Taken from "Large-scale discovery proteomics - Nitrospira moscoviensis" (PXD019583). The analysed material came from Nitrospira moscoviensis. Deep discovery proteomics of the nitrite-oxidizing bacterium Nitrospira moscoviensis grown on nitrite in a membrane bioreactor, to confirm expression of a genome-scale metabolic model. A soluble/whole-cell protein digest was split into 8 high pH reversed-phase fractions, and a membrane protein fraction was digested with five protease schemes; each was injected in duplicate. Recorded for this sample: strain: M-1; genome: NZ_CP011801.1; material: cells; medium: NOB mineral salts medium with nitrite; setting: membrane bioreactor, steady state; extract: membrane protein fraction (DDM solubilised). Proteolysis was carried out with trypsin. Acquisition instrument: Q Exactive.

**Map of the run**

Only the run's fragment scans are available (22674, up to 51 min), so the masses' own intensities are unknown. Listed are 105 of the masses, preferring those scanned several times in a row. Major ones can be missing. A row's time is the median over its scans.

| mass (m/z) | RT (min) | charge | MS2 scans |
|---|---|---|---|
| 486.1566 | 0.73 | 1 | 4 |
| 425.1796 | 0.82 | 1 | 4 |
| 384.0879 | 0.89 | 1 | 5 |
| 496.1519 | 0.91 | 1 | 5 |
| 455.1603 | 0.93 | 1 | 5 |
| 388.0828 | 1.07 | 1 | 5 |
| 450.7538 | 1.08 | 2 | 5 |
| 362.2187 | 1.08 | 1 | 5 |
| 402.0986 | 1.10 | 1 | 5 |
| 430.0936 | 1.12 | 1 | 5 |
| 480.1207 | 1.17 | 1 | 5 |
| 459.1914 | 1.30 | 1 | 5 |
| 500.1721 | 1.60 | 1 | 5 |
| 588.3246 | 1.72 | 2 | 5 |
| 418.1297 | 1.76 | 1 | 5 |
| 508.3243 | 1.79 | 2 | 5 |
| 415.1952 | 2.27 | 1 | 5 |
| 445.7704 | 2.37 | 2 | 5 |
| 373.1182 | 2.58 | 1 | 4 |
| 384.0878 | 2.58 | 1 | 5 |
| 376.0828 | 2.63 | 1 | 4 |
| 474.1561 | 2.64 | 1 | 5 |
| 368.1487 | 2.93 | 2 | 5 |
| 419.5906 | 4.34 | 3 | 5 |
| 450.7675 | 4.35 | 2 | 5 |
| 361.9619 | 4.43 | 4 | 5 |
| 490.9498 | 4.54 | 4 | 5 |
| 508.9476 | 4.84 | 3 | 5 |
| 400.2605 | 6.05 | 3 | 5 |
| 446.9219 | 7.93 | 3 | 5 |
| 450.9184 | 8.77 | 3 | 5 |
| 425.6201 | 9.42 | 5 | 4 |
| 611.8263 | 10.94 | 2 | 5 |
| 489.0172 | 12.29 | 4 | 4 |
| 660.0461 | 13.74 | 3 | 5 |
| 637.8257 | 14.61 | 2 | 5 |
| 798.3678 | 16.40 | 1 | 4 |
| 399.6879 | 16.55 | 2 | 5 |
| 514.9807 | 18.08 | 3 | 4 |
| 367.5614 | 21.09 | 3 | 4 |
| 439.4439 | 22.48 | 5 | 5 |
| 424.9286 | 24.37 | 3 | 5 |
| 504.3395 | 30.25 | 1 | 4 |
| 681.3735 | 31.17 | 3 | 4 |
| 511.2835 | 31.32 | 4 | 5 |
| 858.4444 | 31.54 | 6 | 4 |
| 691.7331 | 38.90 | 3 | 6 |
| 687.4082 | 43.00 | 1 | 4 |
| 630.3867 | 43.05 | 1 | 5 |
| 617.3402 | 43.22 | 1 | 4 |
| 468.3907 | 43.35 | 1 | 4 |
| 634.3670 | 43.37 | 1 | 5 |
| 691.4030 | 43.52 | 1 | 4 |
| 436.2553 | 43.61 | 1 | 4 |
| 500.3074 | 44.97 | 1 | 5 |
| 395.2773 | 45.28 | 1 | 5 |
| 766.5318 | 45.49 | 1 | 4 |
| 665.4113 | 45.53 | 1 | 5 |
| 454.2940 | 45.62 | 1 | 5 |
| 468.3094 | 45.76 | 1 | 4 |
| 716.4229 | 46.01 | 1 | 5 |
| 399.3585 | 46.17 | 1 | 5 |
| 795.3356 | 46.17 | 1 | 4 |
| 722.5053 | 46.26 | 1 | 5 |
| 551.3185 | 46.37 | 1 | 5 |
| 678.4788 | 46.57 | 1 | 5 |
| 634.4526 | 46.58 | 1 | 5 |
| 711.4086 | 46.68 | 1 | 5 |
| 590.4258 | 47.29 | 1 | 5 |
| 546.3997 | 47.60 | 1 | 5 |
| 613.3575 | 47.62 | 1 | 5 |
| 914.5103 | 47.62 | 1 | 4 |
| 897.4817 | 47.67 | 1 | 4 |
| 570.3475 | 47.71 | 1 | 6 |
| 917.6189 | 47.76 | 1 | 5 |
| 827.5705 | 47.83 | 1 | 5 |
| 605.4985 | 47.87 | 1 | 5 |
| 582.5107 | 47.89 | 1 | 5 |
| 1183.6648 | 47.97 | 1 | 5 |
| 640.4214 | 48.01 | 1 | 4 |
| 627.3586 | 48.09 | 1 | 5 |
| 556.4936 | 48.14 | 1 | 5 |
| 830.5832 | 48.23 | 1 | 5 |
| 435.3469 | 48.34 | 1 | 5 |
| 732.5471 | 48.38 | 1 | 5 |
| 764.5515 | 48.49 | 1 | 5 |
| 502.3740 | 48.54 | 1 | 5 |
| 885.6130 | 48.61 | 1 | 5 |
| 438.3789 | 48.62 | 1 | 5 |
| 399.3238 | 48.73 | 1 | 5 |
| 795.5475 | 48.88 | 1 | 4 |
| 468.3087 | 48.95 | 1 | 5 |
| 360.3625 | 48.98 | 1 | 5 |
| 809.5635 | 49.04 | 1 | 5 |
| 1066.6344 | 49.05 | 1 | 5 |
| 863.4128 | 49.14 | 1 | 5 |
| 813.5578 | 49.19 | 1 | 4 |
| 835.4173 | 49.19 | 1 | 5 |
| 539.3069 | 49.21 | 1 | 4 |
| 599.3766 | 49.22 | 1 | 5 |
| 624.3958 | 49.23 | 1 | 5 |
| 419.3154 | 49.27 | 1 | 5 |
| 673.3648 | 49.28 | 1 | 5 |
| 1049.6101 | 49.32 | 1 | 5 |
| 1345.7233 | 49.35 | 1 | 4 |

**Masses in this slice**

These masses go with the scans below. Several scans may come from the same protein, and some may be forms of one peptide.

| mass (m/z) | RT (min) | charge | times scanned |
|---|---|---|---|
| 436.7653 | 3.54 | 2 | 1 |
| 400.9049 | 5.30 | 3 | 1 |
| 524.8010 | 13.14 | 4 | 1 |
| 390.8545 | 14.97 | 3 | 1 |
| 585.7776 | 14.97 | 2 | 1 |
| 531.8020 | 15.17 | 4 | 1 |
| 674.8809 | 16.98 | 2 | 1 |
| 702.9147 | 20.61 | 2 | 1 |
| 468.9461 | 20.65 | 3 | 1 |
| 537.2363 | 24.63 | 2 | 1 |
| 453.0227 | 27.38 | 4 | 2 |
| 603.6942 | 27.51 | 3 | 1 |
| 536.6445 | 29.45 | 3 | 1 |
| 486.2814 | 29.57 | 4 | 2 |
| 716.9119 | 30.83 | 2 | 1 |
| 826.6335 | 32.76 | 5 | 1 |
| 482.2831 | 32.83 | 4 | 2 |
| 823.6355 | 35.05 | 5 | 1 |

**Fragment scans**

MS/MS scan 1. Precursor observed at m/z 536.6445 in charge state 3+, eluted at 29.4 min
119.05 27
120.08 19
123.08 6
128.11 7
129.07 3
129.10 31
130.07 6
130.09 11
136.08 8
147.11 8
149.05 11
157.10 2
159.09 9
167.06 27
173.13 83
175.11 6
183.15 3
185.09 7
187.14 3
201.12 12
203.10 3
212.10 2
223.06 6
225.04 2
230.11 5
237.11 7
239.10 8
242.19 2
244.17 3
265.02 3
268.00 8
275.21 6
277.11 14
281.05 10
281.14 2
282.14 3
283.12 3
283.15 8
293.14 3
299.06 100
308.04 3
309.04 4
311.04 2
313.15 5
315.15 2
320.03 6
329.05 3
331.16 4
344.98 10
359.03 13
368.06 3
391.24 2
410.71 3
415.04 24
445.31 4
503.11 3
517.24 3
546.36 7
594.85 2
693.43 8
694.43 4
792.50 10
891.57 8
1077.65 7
Putative peptide: SITTQWVVFTGLKK
Est. probability: 0.99
Assignments: 173.13 = a2 | 129.10 = y1-H2O | 120.08 = immonium F | 201.12 = b2 | 130.09 = y1-NH3 | 792.50 = y7 | 159.09 = immonium W | 891.57 = y8 | 693.43 = y6 | 147.11 = y1 | 1077.65 = y9 | 546.36 = y5 | 275.21 = y2 | 313.15 = int TTQ-H2O | 445.31 = y4 | 331.16 = int TTQ | 517.24 = int TTQW

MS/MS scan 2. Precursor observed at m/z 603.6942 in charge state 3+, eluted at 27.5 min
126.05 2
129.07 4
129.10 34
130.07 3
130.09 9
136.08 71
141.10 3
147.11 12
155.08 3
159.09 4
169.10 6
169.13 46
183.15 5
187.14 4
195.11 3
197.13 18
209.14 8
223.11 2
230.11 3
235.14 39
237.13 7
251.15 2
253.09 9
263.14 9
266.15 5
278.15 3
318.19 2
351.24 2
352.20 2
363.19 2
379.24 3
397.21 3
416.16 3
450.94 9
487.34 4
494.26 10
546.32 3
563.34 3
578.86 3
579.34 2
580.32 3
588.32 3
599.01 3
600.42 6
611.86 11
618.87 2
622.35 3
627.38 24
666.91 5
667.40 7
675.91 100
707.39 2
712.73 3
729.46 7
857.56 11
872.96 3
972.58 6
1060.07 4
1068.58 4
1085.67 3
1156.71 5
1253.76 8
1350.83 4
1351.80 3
Putative peptide: VYPVPPAIDKEIARLK
Est. probability: 0.99
Assignments: 675.91 = y12++ | 136.08 = immonium Y | 169.13 = int PV-CO | 235.14 = a2 | 129.10 = y1-H2O | 627.38 = y11++ | 197.13 = int PV | 147.11 = y1 | 857.56 = y7 | 494.26 = int PPAID | 130.09 = y1-NH3 | 263.14 = b2 | 1253.76 = y11 | 667.40 = y12-NH3++ | 729.46 = y6 | 169.10 = int PA | 972.58 = y8 | 600.42 = y5 | 666.91 = y12-H2O++ | 266.15 = int PPA | 1156.71 = y10 | 487.34 = y4 | 1350.83 = y12 | 578.86 = y10++ | 195.11 = int PP | 397.21 = int PAID | 141.10 = int PA-CO | 622.35 = int PPAIDK | 1085.67 = y9 | 379.24 = int PPAI | 618.87 = y11-NH3++

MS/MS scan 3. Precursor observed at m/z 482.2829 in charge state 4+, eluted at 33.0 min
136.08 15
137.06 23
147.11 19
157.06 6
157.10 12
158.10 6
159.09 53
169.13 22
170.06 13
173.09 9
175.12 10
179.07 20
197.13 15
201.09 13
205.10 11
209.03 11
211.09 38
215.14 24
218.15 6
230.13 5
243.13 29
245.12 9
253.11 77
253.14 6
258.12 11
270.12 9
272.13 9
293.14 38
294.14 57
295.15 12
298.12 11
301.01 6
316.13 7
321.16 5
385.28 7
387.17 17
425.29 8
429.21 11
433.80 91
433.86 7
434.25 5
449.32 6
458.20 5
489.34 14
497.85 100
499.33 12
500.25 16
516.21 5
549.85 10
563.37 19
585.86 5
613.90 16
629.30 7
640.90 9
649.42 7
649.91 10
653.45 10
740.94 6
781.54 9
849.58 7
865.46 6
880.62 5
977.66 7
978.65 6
Putative peptide: IEWAEATMPVLRLIRK
Est. probability: 0.99
Assignments: 497.85 = y8++ | 159.09 = immonium W | 243.13 = b2 | 215.14 = a2 | 563.37 = y9++ | 147.11 = y1 | 387.17 = int EWA | 613.90 = y10++ | 500.25 = b4 | 489.34 = y8-NH3++ | 429.21 = b3 | 781.54 = y6-NH3 | 272.13 = int AEA | 640.90 = y11-NH3++ | 629.30 = b5 | 649.42 = y11++ | 977.66 = y8-NH3 | 449.32 = y7++ | 740.94 = y13-NH3++ | 458.20 = int WAEA | 880.62 = y7-NH3

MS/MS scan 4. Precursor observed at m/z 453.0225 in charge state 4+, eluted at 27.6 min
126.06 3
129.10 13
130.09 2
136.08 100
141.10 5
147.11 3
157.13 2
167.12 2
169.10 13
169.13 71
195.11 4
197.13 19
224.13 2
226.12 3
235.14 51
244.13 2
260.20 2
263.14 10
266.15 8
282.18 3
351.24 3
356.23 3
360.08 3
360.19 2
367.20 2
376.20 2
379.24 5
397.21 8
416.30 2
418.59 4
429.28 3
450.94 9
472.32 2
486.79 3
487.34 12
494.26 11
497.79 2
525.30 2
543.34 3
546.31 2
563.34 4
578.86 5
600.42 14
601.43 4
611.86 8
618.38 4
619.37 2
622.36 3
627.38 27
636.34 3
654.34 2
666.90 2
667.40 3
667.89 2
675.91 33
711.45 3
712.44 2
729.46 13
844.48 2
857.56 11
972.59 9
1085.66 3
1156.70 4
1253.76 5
The same neutral mass as scan 2, in a different charge state and at about the same time. Recurring here: that scan's y7, y8, y9, y10, y10++, y11, y11++ and y12++.
Putative peptide: VYPVPPAIDKEIARLK
Est. probability: 0.99
Assignments: 136.08 = immonium Y | 169.13 = int PV-CO | 235.14 = a2 | 675.91 = y12++ | 627.38 = y11++ | 197.13 = int PV | 600.42 = y5 | 129.10 = y1-H2O | 729.46 = y6 | 169.10 = int PA | 487.34 = y4 | 494.26 = int PPAID | 857.56 = y7 | 263.14 = b2 | 972.59 = y8 | 450.94 = y12+++ | 266.15 = int PPA | 397.21 = int PAID | 141.10 = int PA-CO | 578.86 = y10++ | 379.24 = int PPAI | 1253.76 = y11 | 1156.70 = y10 | 618.38 = y11-H2O++ | 195.11 = int PP | 418.59 = y11+++ | 667.40 = y12-H2O++ isotope | 622.36 = int PPAIDK | 543.34 = y9++ | 429.28 = y7++ | 282.18 = int PAI | 486.79 = y8++ | 147.11 = y1 | 1085.66 = y9 | 356.23 = y6-H2O++ | 711.45 = y6-H2O | 666.90 = y12-H2O++ | 244.13 = int DK | 260.20 = y2 | 130.09 = y1-NH3 | 525.30 = int PAIDK | 167.12 = int PP-CO | 654.34 = int PAIDKE | 712.44 = y6-NH3 | 416.30 = y3 | 360.19 = b3

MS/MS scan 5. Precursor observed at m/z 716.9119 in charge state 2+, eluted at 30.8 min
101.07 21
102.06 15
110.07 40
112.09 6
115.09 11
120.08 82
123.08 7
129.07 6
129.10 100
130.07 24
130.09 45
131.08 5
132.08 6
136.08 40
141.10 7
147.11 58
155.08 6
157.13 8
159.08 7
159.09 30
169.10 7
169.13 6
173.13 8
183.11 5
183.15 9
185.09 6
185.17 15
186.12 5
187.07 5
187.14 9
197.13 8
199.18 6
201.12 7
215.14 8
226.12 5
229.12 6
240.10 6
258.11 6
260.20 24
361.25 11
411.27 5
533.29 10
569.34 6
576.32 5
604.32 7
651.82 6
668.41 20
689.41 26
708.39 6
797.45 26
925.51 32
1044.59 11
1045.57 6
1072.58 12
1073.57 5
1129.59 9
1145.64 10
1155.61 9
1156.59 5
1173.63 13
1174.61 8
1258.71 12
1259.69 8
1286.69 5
Putative peptide: (+27.99)-IIRTGVEQFTLK
Est. probability: 0.80
Assignments: 129.10 = y1-H2O | 120.08 = immonium F | 147.11 = y1 | 130.09 = y1-NH3 | 925.51 = b8 | 797.45 = b7 | 260.20 = y2 | 101.07 = immonium Q | 668.41 = b6 | 102.06 = immonium E | 1173.63 = b10 | 1072.58 = b9 | 361.25 = y3 | 1044.59 = a9 | 1145.64 = a10 | 1155.61 = b10-H2O | 112.09 = immonium R-NH3 | 569.34 = b5 | 411.27 = b3

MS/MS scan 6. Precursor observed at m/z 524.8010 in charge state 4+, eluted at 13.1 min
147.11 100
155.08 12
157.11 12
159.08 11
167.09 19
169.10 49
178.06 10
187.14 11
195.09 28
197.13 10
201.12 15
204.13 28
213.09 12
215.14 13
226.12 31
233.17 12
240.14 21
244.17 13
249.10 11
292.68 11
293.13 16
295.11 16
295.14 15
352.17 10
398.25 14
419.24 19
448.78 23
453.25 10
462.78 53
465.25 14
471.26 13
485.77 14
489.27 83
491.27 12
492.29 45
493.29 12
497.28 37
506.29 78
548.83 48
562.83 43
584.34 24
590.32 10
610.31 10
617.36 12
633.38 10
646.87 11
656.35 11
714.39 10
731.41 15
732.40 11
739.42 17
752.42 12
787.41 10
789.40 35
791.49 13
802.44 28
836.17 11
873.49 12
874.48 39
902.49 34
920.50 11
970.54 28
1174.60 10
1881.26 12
Putative peptide: RRALLAGGESLPAANKPASSK with an M+2 precursor
Est. probability: 0.99
Assignments: 147.11 = y1 | 489.27 = y5 | 506.29 = b10++ | 462.78 = b9++ | 169.10 = int PA | 562.83 = b11++ | 874.48 = y9 isotope | 497.28 = b10-H2O++ | 970.54 = y10 | 802.44 = y8 | 240.14 = int PAA | 739.42 = b15++ | 201.12 = int SL | 731.41 = y7 | 485.77 = y10++ | 398.25 = b8++ | 471.26 = y5-H2O | 873.49 = y9 | 617.36 = y6 | 493.29 = b15+++ | 157.11 = b2++ | 159.08 = int AS | 646.87 = b13++

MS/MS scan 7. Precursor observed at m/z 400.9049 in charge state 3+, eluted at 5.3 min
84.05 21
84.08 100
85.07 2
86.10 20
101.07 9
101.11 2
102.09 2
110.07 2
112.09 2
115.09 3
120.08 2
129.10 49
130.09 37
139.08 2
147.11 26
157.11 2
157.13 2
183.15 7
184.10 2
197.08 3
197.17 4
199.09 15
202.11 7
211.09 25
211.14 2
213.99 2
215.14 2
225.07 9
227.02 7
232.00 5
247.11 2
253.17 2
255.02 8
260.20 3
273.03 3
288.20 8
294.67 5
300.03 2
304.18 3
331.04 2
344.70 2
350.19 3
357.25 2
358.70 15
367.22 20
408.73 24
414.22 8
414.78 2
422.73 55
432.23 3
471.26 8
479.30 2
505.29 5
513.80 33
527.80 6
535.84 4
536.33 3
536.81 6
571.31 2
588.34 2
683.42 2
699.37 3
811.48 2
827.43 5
Putative peptide: RFQRQQPLK
Est. probability: 0.99
Assignments: 84.08 = immonium K-NH3 | 422.73 = b6++ | 129.10 = y1-H2O | 130.09 = y1-NH3 | 147.11 = y1 | 84.05 = immonium Q-NH3 | 86.10 = immonium L/I | 358.70 = b5++ | 101.07 = immonium Q | 471.26 = b7++ | 527.80 = b8++ | 294.67 = b4++ | 827.43 = b6-NH3 | 432.23 = b3 | 304.18 = b2 | 350.19 = b5-NH3++ | 260.20 = y2 | 699.37 = b5-NH3 | 112.09 = immonium R-NH3 | 571.31 = b4-NH3 | 357.25 = y3 | 101.11 = immonium K | 120.08 = immonium F | 588.34 = b4

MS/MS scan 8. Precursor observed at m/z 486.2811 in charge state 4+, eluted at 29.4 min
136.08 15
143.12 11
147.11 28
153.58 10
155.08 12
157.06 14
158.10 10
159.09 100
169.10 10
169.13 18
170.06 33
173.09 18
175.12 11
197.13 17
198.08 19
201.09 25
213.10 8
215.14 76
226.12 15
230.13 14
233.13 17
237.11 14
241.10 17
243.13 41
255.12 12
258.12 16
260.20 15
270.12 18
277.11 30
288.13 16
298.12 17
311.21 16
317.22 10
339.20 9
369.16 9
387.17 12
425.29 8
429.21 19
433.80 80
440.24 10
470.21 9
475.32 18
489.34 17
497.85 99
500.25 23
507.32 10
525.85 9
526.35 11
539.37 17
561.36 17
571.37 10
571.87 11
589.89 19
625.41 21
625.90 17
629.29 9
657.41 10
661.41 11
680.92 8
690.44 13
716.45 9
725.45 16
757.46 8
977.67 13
Relative to scan 3, this peptide measures about 15.99 Da heavier. Shared peaks include that scan's b2, b3, b4, b5, y1 and y8++. Moved by the same mass, divided by the ion's charge: that scan's y9++ to 571.37, y11++ to 657.41.
Putative peptide: IEWAEATM(+15.99)PVLRLIRK
Est. probability: 0.90
Assignments: 159.09 = immonium W | 497.85 = y8++ | 215.14 = a2 | 243.13 = b2 | 147.11 = y1 | 500.25 = b4 | 625.41 = y11-CH4SO++ | 429.21 = b3 | 489.34 = y8-NH3++ | 539.37 = y9-CH4SO++ | 725.45 = y13-CH4SO++ | 977.67 = y8-NH3 | 387.17 = int EWA | 571.87 = y9++ isotope | 571.37 = y9++ | 657.41 = y11++ | 629.29 = b5 | 369.16 = int EWA-H2O | 757.46 = y13++

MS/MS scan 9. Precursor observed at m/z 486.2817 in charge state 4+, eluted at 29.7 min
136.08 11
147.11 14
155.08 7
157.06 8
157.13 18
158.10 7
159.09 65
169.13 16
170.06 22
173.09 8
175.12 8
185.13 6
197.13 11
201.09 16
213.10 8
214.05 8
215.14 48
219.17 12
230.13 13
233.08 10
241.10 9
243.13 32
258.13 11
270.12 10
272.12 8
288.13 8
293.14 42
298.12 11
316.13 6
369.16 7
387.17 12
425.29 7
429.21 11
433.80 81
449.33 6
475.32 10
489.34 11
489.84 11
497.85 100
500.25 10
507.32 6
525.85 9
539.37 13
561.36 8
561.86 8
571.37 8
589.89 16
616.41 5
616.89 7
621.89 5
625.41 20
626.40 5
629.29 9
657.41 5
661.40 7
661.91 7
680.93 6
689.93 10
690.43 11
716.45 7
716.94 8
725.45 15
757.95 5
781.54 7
Same precursor as scan 8 and at about the same time. Recurring here: that scan's b2, b3, b4, b5, y1, y8++, y9++ and y11++.
Putative peptide: IEWAEATM(+15.99)PVLRLIRK
Est. probability: 0.99
Assignments: 497.85 = y8++ | 159.09 = immonium W | 215.14 = a2 | 243.13 = b2 | 625.41 = y11-CH4SO++ | 589.89 = y10-CH4SO++ | 147.11 = y1 | 539.37 = y9-CH4SO++ | 387.17 = int EWA | 429.21 = b3 | 489.84 = y8-NH3++ isotope | 489.34 = y8-NH3++ | 500.25 = b4 | 629.29 = b5 | 571.37 = y9++ | 781.54 = y6-NH3 | 369.16 = int EWA-H2O | 449.33 = y7++ | 621.89 = y10++ | 657.41 = y11++

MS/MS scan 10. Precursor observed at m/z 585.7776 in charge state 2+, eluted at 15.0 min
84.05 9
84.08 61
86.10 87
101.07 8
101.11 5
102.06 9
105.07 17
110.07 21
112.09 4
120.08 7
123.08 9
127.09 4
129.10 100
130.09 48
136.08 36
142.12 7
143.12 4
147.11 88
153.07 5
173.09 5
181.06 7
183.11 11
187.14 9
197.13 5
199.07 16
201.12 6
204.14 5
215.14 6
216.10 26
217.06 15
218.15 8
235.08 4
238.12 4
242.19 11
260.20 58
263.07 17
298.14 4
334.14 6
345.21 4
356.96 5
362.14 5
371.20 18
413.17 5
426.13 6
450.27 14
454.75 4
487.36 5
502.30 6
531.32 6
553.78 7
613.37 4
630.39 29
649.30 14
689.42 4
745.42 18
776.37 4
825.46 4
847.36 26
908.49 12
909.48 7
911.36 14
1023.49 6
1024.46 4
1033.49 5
Putative peptide: M(+15.99)DYDVRDIK
Est. probability: 0.99
Assignments: 129.10 = y1-H2O | 147.11 = y1 | 86.10 = immonium L/I | 84.08 = immonium K-NH3 | 260.20 = y2 | 130.09 = y1-NH3 | 136.08 = immonium Y | 630.39 = y5 | 847.36 = b7-CH4SO | 745.42 = y6 | 371.20 = int DVR | 263.07 = b2 | 199.07 = b2-CH4SO | 911.36 = b7 | 908.49 = y7 | 242.19 = y2-H2O | 553.78 = prec-CH4SO++ | 426.13 = b3 | 531.32 = y4 | 101.11 = immonium K | 362.14 = b3-CH4SO | 613.37 = y5-NH3 | 235.08 = a2 | 454.75 = y7++ | 112.09 = immonium R-NH3

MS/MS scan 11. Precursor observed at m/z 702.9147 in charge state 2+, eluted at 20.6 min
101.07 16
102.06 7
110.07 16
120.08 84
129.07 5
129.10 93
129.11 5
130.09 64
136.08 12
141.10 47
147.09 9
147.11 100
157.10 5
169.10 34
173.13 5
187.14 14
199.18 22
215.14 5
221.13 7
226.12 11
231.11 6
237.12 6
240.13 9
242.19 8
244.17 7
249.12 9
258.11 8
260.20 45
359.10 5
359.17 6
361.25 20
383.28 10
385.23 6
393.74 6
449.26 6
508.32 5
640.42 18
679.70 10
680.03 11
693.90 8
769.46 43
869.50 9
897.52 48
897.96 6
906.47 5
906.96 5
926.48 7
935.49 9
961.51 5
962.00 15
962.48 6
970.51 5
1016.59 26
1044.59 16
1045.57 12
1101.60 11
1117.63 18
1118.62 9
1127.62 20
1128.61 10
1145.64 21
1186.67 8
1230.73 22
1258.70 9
Putative peptide: IIRTGVEQFTLK
Est. probability: 0.99
Assignments: 147.11 = y1 | 129.10 = y1-H2O | 120.08 = immonium F | 130.09 = y1-NH3 | 897.52 = b8 | 260.20 = y2 | 769.46 = b7 | 1016.59 = a9 | 199.18 = a2 | 1145.64 = b10 | 361.25 = y3 | 1127.62 = b10-H2O | 1117.63 = a10 | 640.42 = b6 | 101.07 = immonium Q | 1044.59 = b9 | 187.14 = int TL-CO | 383.28 = b3 | 1128.61 = b10-NH3 | 249.12 = int FT | 693.90 = prec-H2O++ | 258.11 = int EQ | 242.19 = y2-H2O | 102.06 = immonium E | 221.13 = int FT-CO | 231.11 = int FT-H2O | 385.23 = b7++ | 449.26 = b8++ | 215.14 = int TL | 157.10 = int GV | 508.32 = y4

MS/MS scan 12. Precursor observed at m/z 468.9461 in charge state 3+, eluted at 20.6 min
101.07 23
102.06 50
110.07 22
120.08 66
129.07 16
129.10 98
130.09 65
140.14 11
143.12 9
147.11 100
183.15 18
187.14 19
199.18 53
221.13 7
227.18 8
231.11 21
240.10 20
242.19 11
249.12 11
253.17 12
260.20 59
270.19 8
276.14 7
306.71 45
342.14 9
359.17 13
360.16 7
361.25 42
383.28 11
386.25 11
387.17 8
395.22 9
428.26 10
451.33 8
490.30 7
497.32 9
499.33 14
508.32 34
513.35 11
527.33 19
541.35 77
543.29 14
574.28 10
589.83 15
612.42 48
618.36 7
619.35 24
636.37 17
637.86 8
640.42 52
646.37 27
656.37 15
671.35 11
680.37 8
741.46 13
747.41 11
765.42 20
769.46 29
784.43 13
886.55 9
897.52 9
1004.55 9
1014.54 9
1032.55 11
Same neutral mass as scan 11, in a different charge state and at about the same time. The peaks in common include that scan's b3, b6, b7, b8, y1, y2, y3 and y4.
Putative peptide: IIRTGVEQFTLK
Est. probability: 0.99
Assignments: 147.11 = y1 | 129.10 = y1-H2O | 541.35 = b5 | 120.08 = immonium F | 130.09 = y1-NH3 | 260.20 = y2 | 199.18 = a2 | 640.42 = b6 | 102.06 = immonium E | 612.42 = a6 | 361.25 = y3 | 508.32 = y4 | 769.46 = b7 | 646.37 = y11++ | 619.35 = y5-NH3 | 101.07 = immonium Q | 231.11 = int FT-H2O | 765.42 = y6 | 636.37 = y5 | 589.83 = y10++ | 741.46 = a7 | 747.41 = y6-H2O | 242.19 = y2-H2O | 383.28 = b3 | 249.12 = int FT | 513.35 = a5 | 428.26 = int IRTG | 897.52 = b8 | 1004.55 = y9-H2O | 270.19 = int IR | 637.86 = y11-NH3++ | 227.18 = b2 | 490.30 = y4-H2O | 618.36 = y5-H2O | 221.13 = int FT-CO | 276.14 = int QF

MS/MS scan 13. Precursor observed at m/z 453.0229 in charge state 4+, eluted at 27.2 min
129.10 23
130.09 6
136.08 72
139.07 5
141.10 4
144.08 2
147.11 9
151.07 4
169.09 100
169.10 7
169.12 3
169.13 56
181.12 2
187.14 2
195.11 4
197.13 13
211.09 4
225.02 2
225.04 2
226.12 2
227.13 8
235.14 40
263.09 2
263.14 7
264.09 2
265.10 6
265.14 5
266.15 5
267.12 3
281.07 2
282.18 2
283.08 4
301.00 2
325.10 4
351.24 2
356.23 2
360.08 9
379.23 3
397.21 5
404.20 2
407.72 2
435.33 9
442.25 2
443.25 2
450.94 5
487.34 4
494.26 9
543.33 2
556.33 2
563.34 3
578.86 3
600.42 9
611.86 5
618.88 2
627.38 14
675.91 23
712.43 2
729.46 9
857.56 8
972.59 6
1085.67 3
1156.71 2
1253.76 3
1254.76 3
Same precursor as scan 4 and at about the same time. Recurring here: scan 4's y9, y9++, y10, y10++, y11, y11++, y12++ and y12+++.
Putative peptide: VYPVPPAIDKEIARLK
Est. probability: 0.99
Assignments: 136.08 = immonium Y | 169.13 = int PV-CO | 235.14 = a2 | 675.91 = y12++ | 129.10 = y1-H2O | 627.38 = y11++ | 197.13 = int PV | 729.46 = y6 | 147.11 = y1 | 494.26 = int PPAID | 600.42 = y5 | 857.56 = y7 | 263.14 = b2 | 169.10 = int PA | 130.09 = y1-NH3 | 972.59 = y8 | 450.94 = y12+++ | 266.15 = int PPA | 397.21 = int PAID | 487.34 = y4 | 141.10 = int PA-CO | 195.11 = int PP | 578.86 = y10++ | 1254.76 = y11 isotope | 1253.76 = y11 | 1085.67 = y9 | 379.23 = int PPAI | 543.33 = y9++ | 356.23 = y6-H2O++ | 282.18 = int PAI | 1156.71 = y10 | 712.43 = y6-NH3

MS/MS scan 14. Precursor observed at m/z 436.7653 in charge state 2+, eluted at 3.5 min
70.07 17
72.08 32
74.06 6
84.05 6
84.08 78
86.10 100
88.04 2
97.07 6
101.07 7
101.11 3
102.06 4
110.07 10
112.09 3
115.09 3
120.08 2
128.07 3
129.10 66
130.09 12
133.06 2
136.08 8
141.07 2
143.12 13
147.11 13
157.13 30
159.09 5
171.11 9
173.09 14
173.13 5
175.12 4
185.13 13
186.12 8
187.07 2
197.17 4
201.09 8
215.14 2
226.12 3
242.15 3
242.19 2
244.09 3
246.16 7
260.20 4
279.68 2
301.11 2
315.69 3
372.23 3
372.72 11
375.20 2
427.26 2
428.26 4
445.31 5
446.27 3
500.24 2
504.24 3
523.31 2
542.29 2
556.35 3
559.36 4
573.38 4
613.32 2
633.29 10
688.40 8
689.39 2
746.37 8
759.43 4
Putative peptide: LADQGKLK
Est. probability: 0.99
Assignments: 86.10 = immonium L/I | 84.08 = immonium K-NH3 | 129.10 = y1-H2O | 157.13 = a2 | 147.11 = y1 | 185.13 = b2 | 130.09 = y1-NH3 | 688.40 = y6 | 101.07 = immonium Q | 84.05 = immonium Q-NH3 | 445.31 = y4 | 759.43 = y7 | 428.26 = prec-NH3++ | 260.20 = y2 | 573.38 = y5 | 101.11 = immonium K | 556.35 = y5-NH3 | 242.19 = y2-H2O | 301.11 = int DQG | 427.26 = int QGKL | 88.04 = immonium D

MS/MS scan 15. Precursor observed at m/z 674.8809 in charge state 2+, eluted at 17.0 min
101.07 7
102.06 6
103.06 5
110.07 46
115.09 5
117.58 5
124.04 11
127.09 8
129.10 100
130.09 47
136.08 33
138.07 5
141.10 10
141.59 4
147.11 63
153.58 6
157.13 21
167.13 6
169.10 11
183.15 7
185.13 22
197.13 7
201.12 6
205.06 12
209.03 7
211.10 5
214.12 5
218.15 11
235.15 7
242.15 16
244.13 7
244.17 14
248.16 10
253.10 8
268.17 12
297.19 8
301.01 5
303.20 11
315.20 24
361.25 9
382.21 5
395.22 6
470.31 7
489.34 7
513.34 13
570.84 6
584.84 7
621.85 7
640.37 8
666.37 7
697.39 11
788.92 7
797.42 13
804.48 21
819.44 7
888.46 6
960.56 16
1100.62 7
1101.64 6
Putative peptide: LAGM(+15.99)GVSIDKLTK
Est. probability: 0.99
Assignments: 129.10 = y1-H2O | 147.11 = y1 | 130.09 = y1-NH3 | 185.13 = b2 | 804.48 = y7 | 157.13 = a2 | 242.15 = b3 | 248.16 = y2 | 361.25 = y3 | 244.13 = int GVS | 666.37 = prec-NH3++ | 489.34 = y4 | 382.21 = b5-CH4SO

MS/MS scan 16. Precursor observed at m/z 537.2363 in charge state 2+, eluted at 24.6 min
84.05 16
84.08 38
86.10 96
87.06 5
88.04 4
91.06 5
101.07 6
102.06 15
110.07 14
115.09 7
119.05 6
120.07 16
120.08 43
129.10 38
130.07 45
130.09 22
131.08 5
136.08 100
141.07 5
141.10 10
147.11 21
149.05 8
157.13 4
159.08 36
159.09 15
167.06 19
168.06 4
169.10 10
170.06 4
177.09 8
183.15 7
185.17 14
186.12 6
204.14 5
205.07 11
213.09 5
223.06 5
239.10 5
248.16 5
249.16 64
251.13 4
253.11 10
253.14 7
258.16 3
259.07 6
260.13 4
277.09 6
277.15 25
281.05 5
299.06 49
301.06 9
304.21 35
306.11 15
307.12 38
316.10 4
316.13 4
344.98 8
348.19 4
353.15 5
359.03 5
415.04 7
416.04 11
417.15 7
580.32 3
Putative peptide: YLASWEM(+15.99)GT
Est. probability: 0.90
Assignments: 136.08 = immonium Y | 86.10 = immonium L/I | 249.16 = a2 | 159.08 = y2-H2O | 277.15 = b2 | 120.07 = y1 | 84.05 = immonium E-H2O | 306.11 = y3-H2O | 102.06 = y1-H2O | 159.09 = immonium W | 177.09 = y2 | 348.19 = b3 | 260.13 = y3-CH4SO

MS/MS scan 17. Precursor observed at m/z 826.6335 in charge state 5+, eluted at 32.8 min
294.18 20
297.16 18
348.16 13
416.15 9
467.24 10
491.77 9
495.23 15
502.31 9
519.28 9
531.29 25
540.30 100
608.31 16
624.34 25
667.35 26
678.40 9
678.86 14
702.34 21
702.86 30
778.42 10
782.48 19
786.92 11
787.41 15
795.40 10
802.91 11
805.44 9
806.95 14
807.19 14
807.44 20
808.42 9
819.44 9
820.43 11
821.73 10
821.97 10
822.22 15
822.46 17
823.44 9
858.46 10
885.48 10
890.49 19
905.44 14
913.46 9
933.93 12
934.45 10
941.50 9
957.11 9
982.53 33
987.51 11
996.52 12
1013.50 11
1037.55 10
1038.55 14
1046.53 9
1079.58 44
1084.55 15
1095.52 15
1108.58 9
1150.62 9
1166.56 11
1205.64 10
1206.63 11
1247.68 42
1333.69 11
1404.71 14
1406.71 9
Putative peptide: LSM(+15.99)FLWENGAPTLPPVERVPDFPAQAPAPPGETVKSHK with an M+2 precursor
Est. probability: 0.45
Also possible: LSM(+15.99)FLWEN(+0.98)GAPTLPPVERVPDFPAQAPAPPGETVKSHK with an M+1 precursor [0.10]
The extra dalton could be deamidation or an isotope peak.
Assignments under the best match: 540.30 = y10++ | 1079.58 = y10 | 1247.68 = y12 | 982.53 = y9 | 531.29 = y10-H2O++ | 624.34 = y12++ | 294.18 = int PPV | 297.16 = int PAQ | 608.31 = b5 | 495.23 = b4 | 905.44 = b7-H2O | 348.16 = b3 | 987.51 = y19++ | 885.48 = y8 | 491.77 = y9++ | 1150.62 = y11 | 678.40 = int PPVERV

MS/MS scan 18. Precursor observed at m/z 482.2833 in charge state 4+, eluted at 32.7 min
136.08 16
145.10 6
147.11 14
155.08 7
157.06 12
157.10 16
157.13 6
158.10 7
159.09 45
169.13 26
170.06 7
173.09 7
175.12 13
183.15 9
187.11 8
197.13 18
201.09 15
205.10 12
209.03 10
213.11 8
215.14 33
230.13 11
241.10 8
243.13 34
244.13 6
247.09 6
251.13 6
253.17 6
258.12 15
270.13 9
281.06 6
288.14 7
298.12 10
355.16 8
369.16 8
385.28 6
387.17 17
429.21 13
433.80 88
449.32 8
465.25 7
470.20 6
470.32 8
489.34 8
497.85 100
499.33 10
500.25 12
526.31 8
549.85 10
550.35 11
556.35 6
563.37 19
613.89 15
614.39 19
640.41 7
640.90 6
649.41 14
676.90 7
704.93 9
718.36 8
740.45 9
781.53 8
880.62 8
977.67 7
Same precursor as scan 3 and at about the same time. Recurring here: scan 3's b3, b4, y1, y7++, y8++, y9++, y10++ and y11++.
Putative peptide: IEWAEATMPVLRLIRK
Est. probability: 0.99
Assignments: 497.85 = y8++ | 159.09 = immonium W | 243.13 = b2 | 215.14 = a2 | 169.13 = int PV-CO | 563.37 = y9++ | 614.39 = y10++ isotope | 197.13 = int PV | 387.17 = int EWA | 201.09 = int AE | 258.12 = int WA | 613.89 = y10++ | 147.11 = y1 | 649.41 = y11++ | 429.21 = b3 | 500.25 = b4 | 230.13 = int WA-CO | 704.93 = y12-H2O++ | 740.45 = y13-H2O++ | 449.32 = y7++ | 781.53 = y6-NH3 | 880.62 = y7-NH3 | 369.16 = int EWA-H2O | 173.09 = int AT | 155.08 = int AT-H2O | 640.41 = y11-H2O++ | 145.10 = int AT-CO | 640.90 = y11-NH3++

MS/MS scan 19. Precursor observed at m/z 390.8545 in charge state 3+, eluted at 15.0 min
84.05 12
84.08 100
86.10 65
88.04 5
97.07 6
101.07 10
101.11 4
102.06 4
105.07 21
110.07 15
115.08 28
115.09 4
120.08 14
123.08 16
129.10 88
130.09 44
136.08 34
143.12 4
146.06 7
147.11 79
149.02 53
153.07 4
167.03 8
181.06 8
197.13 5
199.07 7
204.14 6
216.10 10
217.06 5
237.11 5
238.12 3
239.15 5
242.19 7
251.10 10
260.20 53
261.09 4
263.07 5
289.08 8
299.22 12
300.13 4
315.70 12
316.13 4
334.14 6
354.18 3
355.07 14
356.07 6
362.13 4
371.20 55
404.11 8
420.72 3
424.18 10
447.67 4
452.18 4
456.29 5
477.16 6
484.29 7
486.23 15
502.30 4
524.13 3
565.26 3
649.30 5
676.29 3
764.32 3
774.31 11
The same neutral mass as scan 10, in a different charge state and at about the same time. Recurring here: scan 10's b2, y1 and y2.
Putative peptide: M(+15.99)DYDVRDIK
Est. probability: 0.95
Assignments: 84.08 = immonium K-NH3 | 129.10 = y1-H2O | 147.11 = y1 | 86.10 = immonium L/I | 371.20 = int DVR | 260.20 = y2 | 130.09 = y1-NH3 | 136.08 = immonium Y | 486.23 = int DVRD | 315.70 = y5++ | 242.19 = y2-H2O | 199.07 = b2-CH4SO | 484.29 = int VRDI | 477.16 = b4-CH4SO | 88.04 = immonium D | 263.07 = b2 | 362.13 = b3-CH4SO | 447.67 = b7-NH3++ | 101.11 = immonium K

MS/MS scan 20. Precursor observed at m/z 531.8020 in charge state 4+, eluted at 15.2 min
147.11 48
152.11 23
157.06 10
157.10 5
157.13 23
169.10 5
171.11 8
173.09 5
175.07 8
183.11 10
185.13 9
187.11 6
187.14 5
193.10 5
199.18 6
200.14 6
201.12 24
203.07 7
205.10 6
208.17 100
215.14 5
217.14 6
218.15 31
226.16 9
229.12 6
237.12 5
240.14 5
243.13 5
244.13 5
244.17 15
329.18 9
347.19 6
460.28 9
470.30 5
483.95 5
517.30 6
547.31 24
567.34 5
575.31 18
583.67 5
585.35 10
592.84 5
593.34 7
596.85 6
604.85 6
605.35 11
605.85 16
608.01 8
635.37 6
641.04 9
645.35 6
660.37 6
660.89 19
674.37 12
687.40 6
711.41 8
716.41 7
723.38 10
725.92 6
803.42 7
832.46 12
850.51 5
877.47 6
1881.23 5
Putative peptide: ILARQERPEVKEVDIEAK with an M+1 precursor
Est. probability: 0.99
Assignments: 147.11 = y1 | 218.15 = y2 | 547.31 = b9++ | 201.12 = y2-NH3 | 660.89 = b11++ | 575.31 = y5 | 674.37 = y6 | 832.46 = b14++ | 460.28 = y4 | 329.18 = y3-H2O | 711.41 = b6 | 803.42 = y7 | 716.41 = b12-H2O++ | 347.19 = y3 | 199.18 = a2 | 596.85 = b10++ | 200.14 = y2-H2O | 483.95 = b12+++

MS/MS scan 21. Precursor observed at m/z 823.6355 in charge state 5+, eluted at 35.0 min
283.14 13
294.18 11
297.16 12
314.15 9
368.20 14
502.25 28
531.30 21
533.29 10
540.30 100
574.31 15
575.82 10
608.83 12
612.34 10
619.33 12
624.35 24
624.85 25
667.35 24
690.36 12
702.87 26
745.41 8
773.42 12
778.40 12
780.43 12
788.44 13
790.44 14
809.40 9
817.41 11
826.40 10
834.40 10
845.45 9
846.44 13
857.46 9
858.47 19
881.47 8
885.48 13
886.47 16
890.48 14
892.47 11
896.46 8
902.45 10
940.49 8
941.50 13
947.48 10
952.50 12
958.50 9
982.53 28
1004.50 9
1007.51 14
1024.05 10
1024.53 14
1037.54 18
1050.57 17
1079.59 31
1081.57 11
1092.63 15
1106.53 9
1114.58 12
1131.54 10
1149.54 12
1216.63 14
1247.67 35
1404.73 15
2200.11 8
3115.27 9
Putative peptide: LSMFLWENGAPTLPPVERVPDFPAQAPAPPGETVKSHK with an M+3 precursor
Est. probability: 0.60
Assignments: 540.30 = y10++ | 1247.67 = y12 | 1079.59 = y10 | 982.53 = y9 | 624.85 = y12++ isotope | 624.35 = y12++ | 531.30 = y10-H2O++ | 574.31 = b5-H2O | 368.20 = int PAQA | 885.48 = y8 | 778.40 = b6 | 1149.54 = b10 | 297.16 = int PAQ | 294.18 = int PPV | 575.82 = y11++ | 1131.54 = b10-H2O | 612.34 = int PGETVK | 314.15 = b3-H2O | 881.47 = y17++

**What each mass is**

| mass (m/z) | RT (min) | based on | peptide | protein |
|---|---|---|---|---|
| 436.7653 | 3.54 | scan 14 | LADQGKLK | ahcY |
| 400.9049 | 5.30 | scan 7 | RFQRQQPLK | ahcY |
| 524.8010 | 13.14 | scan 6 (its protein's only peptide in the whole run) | RRALLAGGESLPAANKPASSK with an M+2 precursor | glmU (rests on one peptide) |
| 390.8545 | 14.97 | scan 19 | M(+15.99)DYDVRDIK | ahcY |
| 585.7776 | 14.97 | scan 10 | M(+15.99)DYDVRDIK | ahcY |
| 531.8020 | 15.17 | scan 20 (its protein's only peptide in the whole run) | ILARQERPEVKEVDIEAK with an M+1 precursor | Putative Outer membrane efflux protein (A0A0K2GI97) (rests on one peptide) |
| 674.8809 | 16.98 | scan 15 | LAGM(+15.99)GVSIDKLTK | ahcY |
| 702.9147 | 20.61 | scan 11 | IIRTGVEQFTLK | ahcY |
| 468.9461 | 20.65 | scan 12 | IIRTGVEQFTLK | ahcY |
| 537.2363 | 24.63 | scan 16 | YLASWEM(+15.99)GT | ahcY |
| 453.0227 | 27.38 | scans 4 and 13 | VYPVPPAIDKEIARLK | ahcY |
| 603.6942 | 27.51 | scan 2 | VYPVPPAIDKEIARLK | ahcY |
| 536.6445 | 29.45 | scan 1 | SITTQWVVFTGLKK | Uncharacterized protein (A0A0K2GJ39) |
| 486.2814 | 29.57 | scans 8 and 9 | IEWAEATM(+15.99)PVLRLIRK | ahcY |
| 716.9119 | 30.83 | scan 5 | (+27.99)-IIRTGVEQFTLK (uncertain) | ahcY, if the peptide is right |
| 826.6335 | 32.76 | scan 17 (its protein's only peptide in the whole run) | LSM(+15.99)FLWENGAPTLPPVERVPDFPAQAPAPPGETVKSHK with an M+2 precursor (only a guess) | Putative Outer membrane efflux protein (A0A0K2GI97), if the peptide is right (rests on one peptide) |
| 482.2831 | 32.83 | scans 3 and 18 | IEWAEATMPVLRLIRK | ahcY |
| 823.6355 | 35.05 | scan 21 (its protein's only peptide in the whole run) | LSMFLWENGAPTLPPVERVPDFPAQAPAPPGETVKSHK with an M+3 precursor (uncertain) | Putative Outer membrane efflux protein (A0A0K2GI97), if the peptide is right (rests on one peptide) |

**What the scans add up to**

- Scans 2, 3, 4, 7, 8, 9, 10, 11, 12, 13, 14, 15, 16, 18 and 19: 8 peptides of Adenosylhomocysteinase (ahcY, A0A0K2G8F8). These scans cover residues 1-42, 314-325, 377-405 and 410-418 of its 418 residues. Scan 5 may belong here too.